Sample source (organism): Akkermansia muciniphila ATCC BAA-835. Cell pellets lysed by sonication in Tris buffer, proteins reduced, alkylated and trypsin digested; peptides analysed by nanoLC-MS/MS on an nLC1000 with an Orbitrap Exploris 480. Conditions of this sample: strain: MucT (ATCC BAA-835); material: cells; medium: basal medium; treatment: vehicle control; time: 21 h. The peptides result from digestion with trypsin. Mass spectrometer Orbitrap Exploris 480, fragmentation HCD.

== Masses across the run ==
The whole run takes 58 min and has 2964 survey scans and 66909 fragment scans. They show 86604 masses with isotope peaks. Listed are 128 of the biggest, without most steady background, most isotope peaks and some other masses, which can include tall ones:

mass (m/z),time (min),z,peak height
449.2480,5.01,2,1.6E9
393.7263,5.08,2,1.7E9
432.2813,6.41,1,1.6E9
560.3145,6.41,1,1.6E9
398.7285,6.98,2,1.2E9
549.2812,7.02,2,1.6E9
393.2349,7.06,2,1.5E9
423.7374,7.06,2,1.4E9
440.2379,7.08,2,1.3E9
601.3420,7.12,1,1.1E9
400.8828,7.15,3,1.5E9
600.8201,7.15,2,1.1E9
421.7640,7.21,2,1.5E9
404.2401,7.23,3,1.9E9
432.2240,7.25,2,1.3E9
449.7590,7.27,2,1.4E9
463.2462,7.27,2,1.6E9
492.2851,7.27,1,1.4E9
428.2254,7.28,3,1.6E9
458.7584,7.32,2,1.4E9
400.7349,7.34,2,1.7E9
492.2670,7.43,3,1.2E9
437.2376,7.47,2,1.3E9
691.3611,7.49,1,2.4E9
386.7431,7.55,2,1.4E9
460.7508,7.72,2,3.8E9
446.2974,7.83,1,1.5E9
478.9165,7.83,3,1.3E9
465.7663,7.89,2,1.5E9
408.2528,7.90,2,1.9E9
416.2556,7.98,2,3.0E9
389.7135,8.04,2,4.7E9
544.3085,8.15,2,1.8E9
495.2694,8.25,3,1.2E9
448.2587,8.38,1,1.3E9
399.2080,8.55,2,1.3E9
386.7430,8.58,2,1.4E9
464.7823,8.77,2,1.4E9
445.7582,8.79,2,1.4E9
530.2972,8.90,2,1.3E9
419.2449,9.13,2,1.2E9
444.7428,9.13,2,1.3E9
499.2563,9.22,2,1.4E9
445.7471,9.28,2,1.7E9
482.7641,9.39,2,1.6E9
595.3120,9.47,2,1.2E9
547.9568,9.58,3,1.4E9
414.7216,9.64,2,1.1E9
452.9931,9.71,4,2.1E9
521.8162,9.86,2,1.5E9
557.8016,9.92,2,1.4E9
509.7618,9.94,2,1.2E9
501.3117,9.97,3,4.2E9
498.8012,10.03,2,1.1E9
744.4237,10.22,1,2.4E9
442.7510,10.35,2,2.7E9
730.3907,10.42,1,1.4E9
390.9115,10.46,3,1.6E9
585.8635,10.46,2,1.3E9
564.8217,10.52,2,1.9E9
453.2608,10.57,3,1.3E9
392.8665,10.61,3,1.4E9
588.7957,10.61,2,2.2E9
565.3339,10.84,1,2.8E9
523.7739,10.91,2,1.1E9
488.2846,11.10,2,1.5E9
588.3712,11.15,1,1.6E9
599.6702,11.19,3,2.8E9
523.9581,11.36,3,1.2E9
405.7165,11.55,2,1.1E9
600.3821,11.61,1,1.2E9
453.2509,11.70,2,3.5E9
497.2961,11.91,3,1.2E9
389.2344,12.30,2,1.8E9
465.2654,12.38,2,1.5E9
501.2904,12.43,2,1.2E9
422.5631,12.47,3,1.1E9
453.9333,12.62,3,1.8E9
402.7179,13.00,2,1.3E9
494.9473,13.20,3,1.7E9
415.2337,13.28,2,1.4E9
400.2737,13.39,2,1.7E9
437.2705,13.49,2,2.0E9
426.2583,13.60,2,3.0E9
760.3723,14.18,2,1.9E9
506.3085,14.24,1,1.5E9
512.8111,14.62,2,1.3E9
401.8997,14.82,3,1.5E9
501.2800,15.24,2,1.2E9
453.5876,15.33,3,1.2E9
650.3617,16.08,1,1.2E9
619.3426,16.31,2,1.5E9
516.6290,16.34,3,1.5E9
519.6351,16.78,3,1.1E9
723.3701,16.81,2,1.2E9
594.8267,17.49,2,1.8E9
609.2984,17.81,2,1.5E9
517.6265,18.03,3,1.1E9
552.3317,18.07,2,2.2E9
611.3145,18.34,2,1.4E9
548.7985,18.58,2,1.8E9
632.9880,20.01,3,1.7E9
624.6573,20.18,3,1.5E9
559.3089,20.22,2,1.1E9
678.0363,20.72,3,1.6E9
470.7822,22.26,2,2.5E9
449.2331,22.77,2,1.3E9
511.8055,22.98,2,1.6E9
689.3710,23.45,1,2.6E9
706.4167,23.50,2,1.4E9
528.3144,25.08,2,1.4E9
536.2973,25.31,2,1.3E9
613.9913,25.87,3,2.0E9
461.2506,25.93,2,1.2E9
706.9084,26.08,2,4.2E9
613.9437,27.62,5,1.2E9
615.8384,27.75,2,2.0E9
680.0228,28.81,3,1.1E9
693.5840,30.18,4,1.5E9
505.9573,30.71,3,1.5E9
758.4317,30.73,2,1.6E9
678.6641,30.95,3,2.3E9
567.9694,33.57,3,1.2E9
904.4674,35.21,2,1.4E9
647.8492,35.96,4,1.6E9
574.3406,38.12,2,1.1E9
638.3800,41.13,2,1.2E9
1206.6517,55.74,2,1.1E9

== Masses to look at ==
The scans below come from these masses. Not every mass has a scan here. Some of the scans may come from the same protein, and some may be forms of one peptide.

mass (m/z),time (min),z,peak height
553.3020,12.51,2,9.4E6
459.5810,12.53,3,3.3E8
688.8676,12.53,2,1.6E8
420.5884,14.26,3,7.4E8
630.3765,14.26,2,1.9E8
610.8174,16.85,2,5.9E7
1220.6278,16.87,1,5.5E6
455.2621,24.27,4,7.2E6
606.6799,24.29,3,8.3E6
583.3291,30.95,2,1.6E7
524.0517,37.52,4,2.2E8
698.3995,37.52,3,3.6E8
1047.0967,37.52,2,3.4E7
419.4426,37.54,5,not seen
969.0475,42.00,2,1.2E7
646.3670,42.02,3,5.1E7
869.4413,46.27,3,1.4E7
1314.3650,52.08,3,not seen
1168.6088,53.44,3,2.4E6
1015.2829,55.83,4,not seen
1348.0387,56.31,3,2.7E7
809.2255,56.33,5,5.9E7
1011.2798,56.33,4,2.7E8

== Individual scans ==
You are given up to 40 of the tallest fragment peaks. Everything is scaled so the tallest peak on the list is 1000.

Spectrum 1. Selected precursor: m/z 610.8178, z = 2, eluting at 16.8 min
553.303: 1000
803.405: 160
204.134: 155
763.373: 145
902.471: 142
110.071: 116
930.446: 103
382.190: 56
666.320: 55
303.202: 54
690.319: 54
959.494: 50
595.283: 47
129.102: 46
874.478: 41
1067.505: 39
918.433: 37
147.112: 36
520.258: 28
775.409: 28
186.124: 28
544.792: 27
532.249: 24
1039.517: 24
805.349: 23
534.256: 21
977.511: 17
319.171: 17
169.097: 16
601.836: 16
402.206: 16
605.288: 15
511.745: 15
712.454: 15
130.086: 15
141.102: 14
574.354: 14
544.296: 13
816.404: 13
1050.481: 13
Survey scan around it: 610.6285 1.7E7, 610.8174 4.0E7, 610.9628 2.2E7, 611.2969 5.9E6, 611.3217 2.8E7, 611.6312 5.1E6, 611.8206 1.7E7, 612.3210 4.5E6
Candidates, best first: {"DPRYDSALVGK": "99%"}
From: Small ribosomal subunit protein uS7 (rpsG, B2UMU3)
Peak identities:
* 553.303 = y10++
* 204.134 = y2+
* 303.202 = y3+
* 690.319 = PRYDSA internal
* 129.102 = y1-H2O+
* 918.433 = b8+
* 147.112 = y1+
* 186.124 = y2-H2O+
* 544.792 = y10-NH3++
* 532.249 = b4+
* 805.349 = b7+
* 130.086 = y1-NH3+
* 574.354 = y6+
* 544.296 = y10-H2O++
Probably co-isolated: TQIRDVCNHPAFEGSR [z=3] - y3+ 319.171, y5+ 595.283, y6+ 666.320, y7+ 763.373, b7+ 816.404, b8+ 930.446, b9+ 1067.505

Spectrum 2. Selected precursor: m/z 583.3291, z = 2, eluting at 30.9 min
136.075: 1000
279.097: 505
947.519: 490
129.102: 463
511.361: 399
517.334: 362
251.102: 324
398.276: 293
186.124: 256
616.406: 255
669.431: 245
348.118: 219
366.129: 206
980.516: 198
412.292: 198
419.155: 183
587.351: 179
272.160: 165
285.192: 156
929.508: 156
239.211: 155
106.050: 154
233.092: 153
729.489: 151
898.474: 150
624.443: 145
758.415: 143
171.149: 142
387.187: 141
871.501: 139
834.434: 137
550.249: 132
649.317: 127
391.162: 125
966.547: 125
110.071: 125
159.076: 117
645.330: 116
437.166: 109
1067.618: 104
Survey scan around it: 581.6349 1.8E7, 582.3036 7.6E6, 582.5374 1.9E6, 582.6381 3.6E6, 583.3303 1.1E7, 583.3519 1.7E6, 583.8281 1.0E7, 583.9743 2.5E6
Candidates, best first: {"YDSALVGKLIS": "99%"}
From: Small ribosomal subunit protein uS7 (rpsG, B2UMU3)
Peak identities:
* 136.075 = Y immonium
* 279.097 = b2+
* 947.519 = b9+
* 517.334 = y5+
* 251.102 = a2+
* 398.276 = LVGK internal
* 186.124 = GK internal
* 616.406 = y6+
* 348.118 = b3-H2O+
* 366.129 = b3+
* 412.292 = GKLI internal
* 419.155 = b4-H2O+
* 272.160 = SAL internal
* 285.192 = VGK internal
* 929.508 = b9-H2O+
* 106.050 = y1+
* 729.489 = y7+
* 387.187 = DSAL internal
* 834.434 = b8+
* 550.249 = b5+
* 649.317 = b6+
* 159.076 = SA internal
* 437.166 = b4+

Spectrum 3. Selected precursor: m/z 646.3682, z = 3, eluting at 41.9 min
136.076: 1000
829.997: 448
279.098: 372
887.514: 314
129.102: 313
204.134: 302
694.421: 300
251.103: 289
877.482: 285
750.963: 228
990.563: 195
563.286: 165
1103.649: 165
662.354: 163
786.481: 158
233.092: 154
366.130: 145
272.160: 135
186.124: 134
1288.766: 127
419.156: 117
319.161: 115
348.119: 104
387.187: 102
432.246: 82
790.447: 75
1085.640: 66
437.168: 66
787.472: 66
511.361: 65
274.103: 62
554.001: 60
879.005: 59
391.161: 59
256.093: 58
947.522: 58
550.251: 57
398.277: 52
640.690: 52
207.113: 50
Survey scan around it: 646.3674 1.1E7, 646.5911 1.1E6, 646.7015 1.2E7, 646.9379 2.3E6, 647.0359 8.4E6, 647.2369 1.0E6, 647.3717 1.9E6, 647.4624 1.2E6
Against scan 2, the neutral mass is about 771.44 Da heavier. Recurring here: that scan's b2+, b3+, b4+, b5+ and b9+. Moved by the same mass: that scan's y1+ to 877.482 (y8+ here), y5+ to 1288.766 (y12+ here).
Candidates, best first: {"YDSALVGKLISKVMLDGK": "99%"}
From: Small ribosomal subunit protein uS7 (rpsG, B2UMU3)
Peak identities:
* 136.076 = Y immonium
* 829.997 = y16++
* 279.098 = b2+
* 887.514 = y17++
* 129.102 = y1-H2O+
* 204.134 = y2+
* 694.421 = y13++
* 251.103 = a2+
* 877.482 = y8+
* 750.963 = y14++
* 990.563 = y9+
* 563.286 = y5+
* 1103.649 = y10+
* 662.354 = y6+
* 786.481 = y15++
* 366.130 = b3+
* 272.160 = SAL internal
* 186.124 = y2-H2O+
* 1288.766 = y12+
* 419.156 = b4-H2O+
* 319.161 = y3+
* 348.119 = b3-H2O+
* 387.187 = DSAL internal
* 432.246 = y4+
* 790.447 = y7+
* 1085.640 = y10-H2O+
* 437.168 = b4+
* 274.103 = DSA internal
* 879.005 = y17-NH3++
* 256.093 = DSA-H2O internal
* 947.522 = b9+
* 550.251 = b5+
* 398.277 = LVGK internal
* 640.690 = prec-NH3+++

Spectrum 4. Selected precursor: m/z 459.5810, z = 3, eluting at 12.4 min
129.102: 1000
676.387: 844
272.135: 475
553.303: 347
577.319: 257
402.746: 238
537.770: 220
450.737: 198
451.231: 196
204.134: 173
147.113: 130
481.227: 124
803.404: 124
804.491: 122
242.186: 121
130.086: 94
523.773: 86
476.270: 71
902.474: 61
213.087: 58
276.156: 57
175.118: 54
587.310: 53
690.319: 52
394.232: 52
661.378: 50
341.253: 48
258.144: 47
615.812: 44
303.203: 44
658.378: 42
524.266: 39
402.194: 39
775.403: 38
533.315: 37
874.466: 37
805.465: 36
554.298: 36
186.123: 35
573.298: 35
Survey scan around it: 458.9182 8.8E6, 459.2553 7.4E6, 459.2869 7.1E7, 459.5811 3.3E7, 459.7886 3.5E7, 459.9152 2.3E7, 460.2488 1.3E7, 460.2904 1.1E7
Compared with scan 1, the neutral mass is about 156.10 Da heavier. The peaks in common include that scan's y1+, y2+, y3+ and y10++.
Candidates, best first: {"RDPRYDSALVGK": "99%"}
From: Small ribosomal subunit protein uS7 (rpsG, B2UMU3)
Peak identities:
* 129.102 = y1-H2O+
* 272.135 = b2+
* 553.303 = y10++
* 537.770 = b9++
* 204.134 = y2+
* 147.113 = y1+
* 481.227 = b8++
* 130.086 = y1-NH3+
* 587.310 = b10++
* 690.319 = PRYDSA internal
* 615.812 = b11++
* 303.203 = y3+
* 402.194 = b6++
* 186.123 = y2-H2O+
Probably co-isolated: LKVTSLEK [z=2] - b2+ 242.186, y2+ 276.156, b3+ 341.253, y4+ 476.270, y5+ 577.319, y6+ 676.387

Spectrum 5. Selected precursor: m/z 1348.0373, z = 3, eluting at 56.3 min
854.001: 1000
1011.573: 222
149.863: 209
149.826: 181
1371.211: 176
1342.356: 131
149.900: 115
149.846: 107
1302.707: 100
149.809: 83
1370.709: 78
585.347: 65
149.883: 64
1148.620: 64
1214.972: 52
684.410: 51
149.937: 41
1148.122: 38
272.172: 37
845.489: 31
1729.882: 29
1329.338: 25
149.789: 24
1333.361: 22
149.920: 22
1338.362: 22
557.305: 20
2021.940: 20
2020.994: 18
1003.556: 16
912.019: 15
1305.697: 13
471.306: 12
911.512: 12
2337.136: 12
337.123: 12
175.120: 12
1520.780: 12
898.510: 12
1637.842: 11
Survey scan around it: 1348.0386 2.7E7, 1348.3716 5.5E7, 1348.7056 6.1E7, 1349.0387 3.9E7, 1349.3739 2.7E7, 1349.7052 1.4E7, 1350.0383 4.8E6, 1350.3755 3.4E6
Candidates, best first: {"SLAERIVYAAIDMANEGTDSIDPLEVITRAIENAKPR": "90%"}
From: Small ribosomal subunit protein uS7 (rpsG, B2UMU3)
Peak identities:
* 854.001 = y15++
* 1011.573 = y18++
* 1371.211 = y25++ iso1
* 1342.356 = prec-NH3+++
* 1302.707 = b12+
* 1370.709 = y25++
* 585.347 = y5+
* 1148.620 = y21++ iso1
* 684.410 = y12++
* 1148.122 = y21++
* 272.172 = y2+
* 845.489 = y15-NH3++
* 557.305 = b5+
* 1003.556 = b9+
* 912.019 = y16++ iso1
* 471.306 = y4+
* 911.512 = y16++
* 175.120 = y1+
* 898.510 = y8+

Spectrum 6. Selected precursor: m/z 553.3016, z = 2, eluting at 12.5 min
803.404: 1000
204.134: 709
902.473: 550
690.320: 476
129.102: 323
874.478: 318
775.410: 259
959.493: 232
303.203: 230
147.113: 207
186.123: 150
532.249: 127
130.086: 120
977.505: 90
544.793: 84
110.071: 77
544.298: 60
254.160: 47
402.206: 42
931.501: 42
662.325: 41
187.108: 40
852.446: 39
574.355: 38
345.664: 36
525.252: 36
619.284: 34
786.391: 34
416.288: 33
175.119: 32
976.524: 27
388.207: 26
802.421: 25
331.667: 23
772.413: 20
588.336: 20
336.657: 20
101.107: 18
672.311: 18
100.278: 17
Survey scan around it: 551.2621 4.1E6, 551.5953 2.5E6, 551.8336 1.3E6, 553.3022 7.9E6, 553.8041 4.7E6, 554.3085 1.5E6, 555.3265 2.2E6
Compared with scan 1, the neutral mass is about 115.03 Da lighter. The peaks in common include that scan's y1+, y2+, y3+ and y6+. Shifted by that mass: scan 1's b7+ to 690.320 (b6+ here), b8+ to 803.404 (b7+ here).
Candidates, best first: {"PRYDSALVGK": "99%"}
From: Small ribosomal subunit protein uS7 (rpsG, B2UMU3)
Peak identities:
* 803.404 = b7+
* 204.134 = y2+
* 902.473 = b8+
* 690.320 = b6+
* 129.102 = y1-H2O+
* 874.478 = a8+
* 775.410 = a7+
* 959.493 = b9+
* 303.203 = y3+
* 147.113 = y1+
* 186.123 = y2-H2O+
* 532.249 = b4+
* 130.086 = y1-NH3+
* 544.793 = prec-NH3++
* 544.298 = prec-H2O++
* 254.160 = b2+
* 402.206 = b7++
* 931.501 = a9+
* 662.325 = a6+
* 187.108 = y2-NH3+
* 852.446 = y8+
* 574.355 = y6+
* 345.664 = b6++
* 619.284 = b5+
* 416.288 = y4+
* 336.657 = b6-H2O++
* 101.107 = K immonium
* 672.311 = b6-H2O+

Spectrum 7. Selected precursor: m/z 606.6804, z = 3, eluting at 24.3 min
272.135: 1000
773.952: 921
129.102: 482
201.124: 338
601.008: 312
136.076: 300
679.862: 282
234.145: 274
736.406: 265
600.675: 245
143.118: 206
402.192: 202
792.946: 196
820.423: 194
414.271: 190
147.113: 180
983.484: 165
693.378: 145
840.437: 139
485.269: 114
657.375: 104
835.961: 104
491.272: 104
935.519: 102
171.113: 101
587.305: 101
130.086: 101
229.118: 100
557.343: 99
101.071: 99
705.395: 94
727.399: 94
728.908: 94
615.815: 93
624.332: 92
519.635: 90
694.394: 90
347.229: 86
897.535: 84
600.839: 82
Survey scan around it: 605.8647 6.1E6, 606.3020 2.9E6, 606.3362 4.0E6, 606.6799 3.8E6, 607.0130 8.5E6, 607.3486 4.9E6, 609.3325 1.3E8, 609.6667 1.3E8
Compared with scan 4, this peptide measures about 441.30 Da heavier. Shared peaks include scan 4's b2+, b6++, b10++, b11++ and y1+. Moved by the same mass, divided by the ion's charge: that scan's y10++ to 773.952 (y14++ here).
Candidates, best first: {"RDPRYDSALVGKLISK": "99%"}
From: Small ribosomal subunit protein uS7 (rpsG, B2UMU3)
Peak identities:
* 272.135 = b2+
* 773.952 = y14++
* 129.102 = y1-H2O+
* 201.124 = IS internal
* 601.008 = prec-NH3+++
* 136.076 = Y immonium
* 679.862 = b12++
* 234.145 = y2+
* 736.406 = b13++
* 600.675 = prec-H2O+++
* 402.192 = b6++
* 792.946 = b14++
* 147.113 = y1+
* 587.305 = b10++
* 130.086 = y1-NH3+
* 727.399 = b13-H2O++
* 615.815 = b11++
* 347.229 = y3+

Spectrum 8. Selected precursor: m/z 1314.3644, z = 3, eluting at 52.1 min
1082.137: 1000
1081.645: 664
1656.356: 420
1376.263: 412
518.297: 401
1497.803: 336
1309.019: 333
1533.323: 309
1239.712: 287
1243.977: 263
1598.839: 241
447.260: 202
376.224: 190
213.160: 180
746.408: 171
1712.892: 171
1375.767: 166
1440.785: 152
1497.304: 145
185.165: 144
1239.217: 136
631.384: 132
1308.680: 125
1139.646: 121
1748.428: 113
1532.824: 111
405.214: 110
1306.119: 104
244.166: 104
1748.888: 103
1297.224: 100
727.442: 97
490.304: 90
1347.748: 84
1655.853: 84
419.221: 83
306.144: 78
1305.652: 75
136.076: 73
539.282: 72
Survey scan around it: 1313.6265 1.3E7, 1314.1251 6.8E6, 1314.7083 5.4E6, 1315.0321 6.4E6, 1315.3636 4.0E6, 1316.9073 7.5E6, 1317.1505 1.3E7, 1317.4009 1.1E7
Candidates, best first: {"IVYAAIDMANEGTDSIDPLEVITRAIENAKPRVEVK": "90%"}
From: Small ribosomal subunit protein uS7 (rpsG, B2UMU3)
Peak identities:
* 1081.645 = y19++
* 1656.356 = b31++
* 1376.263 = y25++ iso1
* 518.297 = b5+
* 1497.803 = y27++ iso1
* 1309.019 = prec-NH3+++ iso1
* 1533.323 = y28++ iso1
* 1239.712 = y22++ iso1
* 1598.839 = b30-H2O++
* 447.260 = b4+
* 376.224 = b3+
* 213.160 = b2+
* 746.408 = b7+
* 1375.767 = y25++
* 1497.304 = y27++
* 185.165 = a2+
* 1239.217 = y22++
* 631.384 = b6+
* 1308.680 = prec-NH3+++
* 1532.824 = y28++
* 405.214 = VYAA internal
* 727.442 = y6+
* 490.304 = a5+
* 1655.853 = y30++
* 306.144 = YAA internal
* 136.076 = Y immonium

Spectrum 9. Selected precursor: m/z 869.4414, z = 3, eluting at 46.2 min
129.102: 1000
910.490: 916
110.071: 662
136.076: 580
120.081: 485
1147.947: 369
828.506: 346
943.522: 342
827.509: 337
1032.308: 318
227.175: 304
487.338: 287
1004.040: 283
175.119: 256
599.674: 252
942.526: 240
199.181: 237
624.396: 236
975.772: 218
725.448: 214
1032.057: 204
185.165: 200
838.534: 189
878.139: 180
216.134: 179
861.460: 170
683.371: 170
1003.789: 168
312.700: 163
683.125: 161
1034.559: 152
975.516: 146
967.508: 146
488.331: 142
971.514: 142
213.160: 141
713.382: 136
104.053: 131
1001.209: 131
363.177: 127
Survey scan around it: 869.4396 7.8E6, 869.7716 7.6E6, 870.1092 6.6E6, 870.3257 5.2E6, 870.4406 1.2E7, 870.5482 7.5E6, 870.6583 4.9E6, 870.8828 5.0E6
Candidates, best first: {"IVYAAIDMANEGTDSIDPLEVITR": "60%"}
From: Small ribosomal subunit protein uS7 (rpsG, B2UMU3), if the peptide is right
Peak identities:
* 136.076 = Y immonium
* 828.506 = y7+ iso1
* 827.509 = y7+
* 175.119 = y1+
* 942.526 = y8+
* 185.165 = a2+
* 213.160 = b2+
* 104.053 = M immonium

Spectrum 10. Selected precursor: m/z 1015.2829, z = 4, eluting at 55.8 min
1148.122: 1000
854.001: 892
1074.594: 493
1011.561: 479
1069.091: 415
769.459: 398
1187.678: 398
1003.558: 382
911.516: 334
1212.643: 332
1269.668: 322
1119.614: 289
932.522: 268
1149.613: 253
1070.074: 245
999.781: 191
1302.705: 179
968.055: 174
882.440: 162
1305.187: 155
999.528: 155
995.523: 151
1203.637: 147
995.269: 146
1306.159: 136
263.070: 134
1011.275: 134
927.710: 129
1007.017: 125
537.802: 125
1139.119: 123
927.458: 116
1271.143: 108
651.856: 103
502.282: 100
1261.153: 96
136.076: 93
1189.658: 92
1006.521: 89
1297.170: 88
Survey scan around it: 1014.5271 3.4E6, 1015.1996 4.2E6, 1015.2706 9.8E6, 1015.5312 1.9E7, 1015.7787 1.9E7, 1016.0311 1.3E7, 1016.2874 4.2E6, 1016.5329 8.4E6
Against scan 5, this peptide measures about 16.01 Da heavier. Recurring here: that scan's b9+, b12+, y15++, y16++, y18++ and y21++.
Candidates, best first: {"SLAERIVYAAIDM[+15.9949]ANEGTDSIDPLEVITRAIENAKPR": "90%"}
From: Small ribosomal subunit protein uS7 (rpsG, B2UMU3)
Peak identities:
* 1148.122 = y21++
* 854.001 = y15++
* 1074.594 = b10+
* 1011.561 = y18++
* 1069.091 = y19++
* 769.459 = b7+
* 1187.678 = b11+
* 1003.558 = b9+
* 911.516 = y16++
* 1212.643 = y22++
* 1269.668 = y23++
* 1119.614 = y20++
* 932.522 = b8+
* 1302.705 = b12+
* 968.055 = y17++
* 882.440 = b16++
* 1305.187 = y24++
* 1203.637 = y22-H2O++
* 263.070 = DM[+15.9949] internal
* 537.802 = b10++
* 1139.119 = y21-H2O++
* 651.856 = b12++
* 502.282 = b9++
* 1261.153 = y23-NH3++
* 136.076 = Y immonium

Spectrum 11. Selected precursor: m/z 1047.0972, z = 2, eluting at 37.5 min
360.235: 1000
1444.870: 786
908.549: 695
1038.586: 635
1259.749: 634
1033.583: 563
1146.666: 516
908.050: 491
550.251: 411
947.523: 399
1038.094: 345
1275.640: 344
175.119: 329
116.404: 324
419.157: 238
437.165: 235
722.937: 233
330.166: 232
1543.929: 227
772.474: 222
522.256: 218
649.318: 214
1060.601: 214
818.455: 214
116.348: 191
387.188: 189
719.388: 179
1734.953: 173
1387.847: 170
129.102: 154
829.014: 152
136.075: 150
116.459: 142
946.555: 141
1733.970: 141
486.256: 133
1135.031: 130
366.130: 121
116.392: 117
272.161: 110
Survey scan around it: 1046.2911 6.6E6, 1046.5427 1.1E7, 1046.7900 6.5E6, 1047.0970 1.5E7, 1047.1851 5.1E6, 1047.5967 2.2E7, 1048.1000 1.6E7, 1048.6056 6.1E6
Against scan 3, the neutral mass is about 156.10 Da heavier. Shared peaks include scan 3's b3+, b4+, b5+ and b9+. Moved by the same mass: scan 3's y2+ to 360.235 (y3+ here), y5+ to 719.388 (y6+ here), y6+ to 818.455 (y7+ here), y7+ to 946.555 (y8+ here), y8+ to 1033.583 (y9+ here).
Candidates, best first: {"YDSALVGKLISKVMLDGKR": "99%"}
From: Small ribosomal subunit protein uS7 (rpsG, B2UMU3)
Peak identities:
* 360.235 = y3+
* 1444.870 = y13+
* 908.549 = y17++ iso1
* 1038.586 = prec-NH3++
* 1259.749 = y11+
* 1033.583 = y9+
* 1146.666 = y10+
* 908.050 = y17++
* 550.251 = b5+
* 947.523 = b9+
* 1038.094 = prec-H2O++
* 175.119 = y1+
* 419.157 = b4-H2O+
* 437.165 = b4+
* 722.937 = y13++
* 1543.929 = y14+
* 772.474 = y14++
* 522.256 = a5+
* 649.318 = b6+
* 1060.601 = b10+
* 818.455 = y7+
* 387.188 = DSAL internal
* 719.388 = y6+
* 1387.847 = y12+
* 829.014 = y15++
* 136.075 = Y immonium
* 946.555 = y8+
* 366.130 = b3+
* 272.161 = SAL internal

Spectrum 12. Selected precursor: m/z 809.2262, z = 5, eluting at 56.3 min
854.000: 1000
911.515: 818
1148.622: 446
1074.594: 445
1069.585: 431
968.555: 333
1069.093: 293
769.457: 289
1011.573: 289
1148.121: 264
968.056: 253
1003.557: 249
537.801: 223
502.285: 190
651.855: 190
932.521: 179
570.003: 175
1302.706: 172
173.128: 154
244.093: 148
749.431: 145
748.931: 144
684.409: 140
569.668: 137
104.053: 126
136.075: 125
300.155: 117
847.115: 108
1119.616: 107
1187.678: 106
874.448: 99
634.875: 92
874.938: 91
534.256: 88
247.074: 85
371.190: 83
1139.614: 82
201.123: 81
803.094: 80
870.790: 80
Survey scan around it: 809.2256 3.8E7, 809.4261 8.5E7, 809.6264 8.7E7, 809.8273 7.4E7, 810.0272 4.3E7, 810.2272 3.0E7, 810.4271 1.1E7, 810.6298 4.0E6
Same neutral mass as scan 5, at another charge and at about the same time. Recurring here: that scan's b9+, b12+, y12++, y15++, y16++, y18++ and y21++.
Candidates, best first: {"SLAERIVYAAIDMANEGTDSIDPLEVITRAIENAKPR": "90%"}
From: Small ribosomal subunit protein uS7 (rpsG, B2UMU3)
Peak identities:
* 854.000 = y15++
* 911.515 = y16++
* 1148.622 = y21++ iso1
* 1074.594 = b10+
* 968.555 = y17++ iso1
* 1069.093 = y19++
* 769.457 = b7+
* 1011.573 = y18++
* 1148.121 = y21++
* 968.056 = y17++
* 1003.557 = b9+
* 537.801 = b10++
* 502.285 = b9++
* 651.855 = b12++
* 932.521 = b8+
* 570.003 = y15+++ iso1
* 1302.706 = b12+
* 173.128 = a2+
* 244.093 = NE internal
* 749.431 = y13++ iso1
* 748.931 = y13++
* 684.409 = y12++
* 569.668 = y15+++
* 104.053 = M immonium
* 136.075 = Y immonium
* 300.155 = AID internal
* 1119.616 = y20++
* 1187.678 = b11+
* 634.875 = y11++
* 247.074 = DM internal
* 371.190 = AAID internal
* 1139.614 = y21-NH3++
* 201.123 = b2+

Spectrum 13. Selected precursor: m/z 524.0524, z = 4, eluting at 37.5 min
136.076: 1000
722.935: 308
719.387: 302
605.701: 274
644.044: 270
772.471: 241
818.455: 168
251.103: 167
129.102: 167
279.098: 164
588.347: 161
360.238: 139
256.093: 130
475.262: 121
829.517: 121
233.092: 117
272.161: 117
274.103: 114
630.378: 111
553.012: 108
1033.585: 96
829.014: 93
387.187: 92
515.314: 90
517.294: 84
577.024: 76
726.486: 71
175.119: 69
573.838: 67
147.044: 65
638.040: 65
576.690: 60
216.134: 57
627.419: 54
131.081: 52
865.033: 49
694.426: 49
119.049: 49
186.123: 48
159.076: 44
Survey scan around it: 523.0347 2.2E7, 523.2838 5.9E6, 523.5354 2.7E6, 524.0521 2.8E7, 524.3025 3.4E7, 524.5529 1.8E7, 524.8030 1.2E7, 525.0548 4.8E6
Same neutral mass as scan 11, at another charge and at about the same time. Shared peaks include scan 11's y1+, y3+, y6+, y7+, y9+, y13++, y14++ and y15++.
Candidates, best first: {"YDSALVGKLISKVMLDGKR": "99%"}
From: Small ribosomal subunit protein uS7 (rpsG, B2UMU3)
Peak identities:
* 136.076 = Y immonium
* 722.935 = y13++
* 719.387 = y6+
* 605.701 = y17+++
* 644.044 = y18+++
* 772.471 = y14++
* 818.455 = y7+
* 251.103 = a2+
* 279.098 = b2+
* 588.347 = y5+
* 360.238 = y3+
* 256.093 = DSA-H2O internal
* 475.262 = y4+
* 829.517 = y15++ iso1
* 272.161 = SAL internal
* 274.103 = DSA internal
* 630.378 = y11++
* 553.012 = y15+++
* 1033.585 = y9+
* 829.014 = y15++
* 387.187 = DSAL internal
* 515.314 = y14+++
* 517.294 = y9++
* 577.024 = y16+++ iso1
* 175.119 = y1+
* 573.838 = y10++
* 576.690 = y16+++
* 216.134 = SK internal
* 131.081 = SA-CO internal
* 694.426 = y12++
* 186.123 = GK internal
* 159.076 = SA internal

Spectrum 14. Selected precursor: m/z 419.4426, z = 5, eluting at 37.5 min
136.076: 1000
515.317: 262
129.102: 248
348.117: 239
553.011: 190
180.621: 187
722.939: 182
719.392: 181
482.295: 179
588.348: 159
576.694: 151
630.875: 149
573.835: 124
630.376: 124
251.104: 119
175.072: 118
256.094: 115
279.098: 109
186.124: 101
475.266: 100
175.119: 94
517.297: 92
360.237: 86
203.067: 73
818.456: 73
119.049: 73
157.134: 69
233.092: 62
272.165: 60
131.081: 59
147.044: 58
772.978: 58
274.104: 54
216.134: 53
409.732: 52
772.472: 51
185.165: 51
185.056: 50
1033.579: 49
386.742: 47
Same neutral mass as scan 11, at another charge and at about the same time. Recurring here: scan 11's y1+, y3+, y6+, y7+, y9+, y13++ and y14++.
Candidates, best first: {"YDSALVGKLISKVMLDGKR": "99%"}
From: Small ribosomal subunit protein uS7 (rpsG, B2UMU3)
Peak identities:
* 136.076 = Y immonium
* 515.317 = y14+++
* 348.117 = b3-H2O+
* 553.011 = y15+++
* 180.621 = y3++
* 722.939 = y13++
* 719.392 = y6+
* 482.295 = y13+++
* 588.348 = y5+
* 576.694 = y16+++
* 630.875 = y11++ iso1
* 573.835 = y10++
* 630.376 = y11++
* 251.104 = a2+
* 175.072 = DS-CO internal
* 256.094 = DSA-H2O internal
* 279.098 = b2+
* 186.124 = GK internal
* 475.266 = y4+
* 175.119 = y1+
* 517.297 = y9++
* 360.237 = y3+
* 203.067 = DS internal
* 818.456 = y7+
* 772.978 = y14++ iso1
* 274.104 = DSA internal
* 216.134 = SK internal
* 409.732 = y7++
* 772.472 = y14++
* 185.056 = DS-H2O internal
* 1033.579 = y9+

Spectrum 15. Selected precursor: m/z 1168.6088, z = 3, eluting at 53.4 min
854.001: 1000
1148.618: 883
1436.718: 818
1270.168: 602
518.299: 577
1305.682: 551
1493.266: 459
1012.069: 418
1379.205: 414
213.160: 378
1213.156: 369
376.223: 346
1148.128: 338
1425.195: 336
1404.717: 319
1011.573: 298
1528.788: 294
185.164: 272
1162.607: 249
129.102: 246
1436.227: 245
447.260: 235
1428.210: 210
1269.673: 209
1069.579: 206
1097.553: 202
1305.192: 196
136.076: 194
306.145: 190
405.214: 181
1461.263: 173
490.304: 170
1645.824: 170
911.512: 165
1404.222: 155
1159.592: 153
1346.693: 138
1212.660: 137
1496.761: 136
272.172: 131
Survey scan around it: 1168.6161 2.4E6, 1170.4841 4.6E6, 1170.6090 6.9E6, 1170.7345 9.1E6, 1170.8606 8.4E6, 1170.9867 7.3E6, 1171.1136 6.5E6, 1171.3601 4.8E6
Candidates, best first: {"IVYAAIDM[+15.9949]AN[+0.9840]EGTDSIDPLEVITRAIENAKPR isolated at M+1": "85%"}
From: Small ribosomal subunit protein uS7 (rpsG, B2UMU3)
Peak identities:
* 854.001 = y15++
* 1436.718 = y26++
* 1270.168 = y23++
* 518.299 = b5+
* 1305.682 = y24++
* 1493.266 = y27++
* 1012.069 = y18++ iso1
* 1379.205 = y25++
* 213.160 = b2+
* 1213.156 = y22++ iso1
* 376.223 = b3+
* 1148.128 = y21++
* 1404.717 = y26-CH4SO++
* 1011.573 = y18++
* 1528.788 = y28++
* 185.164 = a2+
* 1162.607 = prec-NH3+++
* 447.260 = b4+
* 1428.210 = y26-NH3++
* 1097.553 = y30+++
* 136.076 = Y immonium
* 306.145 = YAA internal
* 405.214 = VYAA internal
* 1461.263 = y27-CH4SO++
* 490.304 = a5+
* 1645.824 = y30++
* 911.512 = y16++
* 1212.660 = y22++
* 272.172 = y2+

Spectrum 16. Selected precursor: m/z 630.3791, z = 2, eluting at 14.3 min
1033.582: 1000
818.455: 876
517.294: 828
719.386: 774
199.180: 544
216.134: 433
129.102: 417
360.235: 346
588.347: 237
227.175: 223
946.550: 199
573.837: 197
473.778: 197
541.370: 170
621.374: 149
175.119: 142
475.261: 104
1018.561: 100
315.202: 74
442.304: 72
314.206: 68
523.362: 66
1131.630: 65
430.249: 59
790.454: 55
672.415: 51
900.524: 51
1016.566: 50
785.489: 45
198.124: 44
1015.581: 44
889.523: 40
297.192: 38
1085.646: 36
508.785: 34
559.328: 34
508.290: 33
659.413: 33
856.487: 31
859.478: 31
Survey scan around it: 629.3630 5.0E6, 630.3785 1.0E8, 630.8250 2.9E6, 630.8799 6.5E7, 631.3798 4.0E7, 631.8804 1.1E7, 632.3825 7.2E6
Against scan 14, the neutral mass is about 833.43 Da lighter. The peaks in common include that scan's y3+, y4+, y5+, y6+, y7+, y9+, y9++ and y10++.
Candidates, best first: {"LISKVMLDGKR": "99%"}
From: Small ribosomal subunit protein uS7 (rpsG, B2UMU3)
Peak identities:
* 1033.582 = y9+
* 818.455 = y7+
* 517.294 = y9++
* 719.386 = y6+
* 199.180 = a2+
* 216.134 = SK internal
* 360.235 = y3+
* 588.347 = y5+
* 227.175 = b2+
* 946.550 = y8+
* 573.837 = y10++
* 473.778 = y8++
* 541.370 = b5+
* 621.374 = prec-H2O++
* 175.119 = y1+
* 475.261 = y4+
* 315.202 = SKV internal
* 442.304 = b4+
* 314.206 = b3+
* 523.362 = b5-H2O+
* 672.415 = b6+
* 900.524 = b8+
* 785.489 = b7+
* 198.124 = SK-H2O internal
* 297.192 = SKV-H2O internal
* 1085.646 = b10+
* 508.785 = y9-NH3++
* 508.290 = y9-H2O++

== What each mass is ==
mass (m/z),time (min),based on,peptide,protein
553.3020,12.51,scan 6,PRYDSALVGK,rpsG
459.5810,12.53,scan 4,RDPRYDSALVGK,rpsG
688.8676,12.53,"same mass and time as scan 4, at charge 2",RDPRYDSALVGK,rpsG
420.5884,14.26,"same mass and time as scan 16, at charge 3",LISKVMLDGKR,rpsG
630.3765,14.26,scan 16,LISKVMLDGKR,rpsG
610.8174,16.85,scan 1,DPRYDSALVGK,rpsG
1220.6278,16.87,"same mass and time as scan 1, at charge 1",DPRYDSALVGK,rpsG
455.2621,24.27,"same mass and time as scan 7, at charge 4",RDPRYDSALVGKLISK,rpsG
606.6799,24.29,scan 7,RDPRYDSALVGKLISK,rpsG
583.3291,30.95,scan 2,YDSALVGKLIS,rpsG
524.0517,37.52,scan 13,YDSALVGKLISKVMLDGKR,rpsG
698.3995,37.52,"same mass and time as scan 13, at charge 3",YDSALVGKLISKVMLDGKR,rpsG
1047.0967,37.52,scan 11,YDSALVGKLISKVMLDGKR,rpsG
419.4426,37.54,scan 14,YDSALVGKLISKVMLDGKR,rpsG
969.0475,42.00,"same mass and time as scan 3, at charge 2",YDSALVGKLISKVMLDGK,rpsG
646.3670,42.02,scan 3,YDSALVGKLISKVMLDGK,rpsG
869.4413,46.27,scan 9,IVYAAIDMANEGTDSIDPLEVITR (uncertain),"rpsG, if the peptide is right"
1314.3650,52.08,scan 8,IVYAAIDMANEGTDSIDPLEVITRAIENAKPRVEVK,rpsG
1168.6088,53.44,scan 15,IVYAAIDM[+15.9949]AN[+0.9840]EGTDSIDPLEVITRAIENAKPR isolated at M+1,rpsG
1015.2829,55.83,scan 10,SLAERIVYAAIDM[+15.9949]ANEGTDSIDPLEVITRAIENAKPR,rpsG
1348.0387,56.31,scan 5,SLAERIVYAAIDMANEGTDSIDPLEVITRAIENAKPR,rpsG
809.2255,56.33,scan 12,SLAERIVYAAIDMANEGTDSIDPLEVITRAIENAKPR,rpsG
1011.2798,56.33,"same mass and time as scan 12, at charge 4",SLAERIVYAAIDMANEGTDSIDPLEVITRAIENAKPR,rpsG

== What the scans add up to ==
- Scans 1, 2, 3, 4, 5, 6, 7, 8, 10, 11, 12, 13, 14, 15 and 16: 11 peptides of Small ribosomal subunit protein uS7 (rpsG, B2UMU3). These scans cover residues 14-77 of its 157 residues. Scan 9 may belong here too.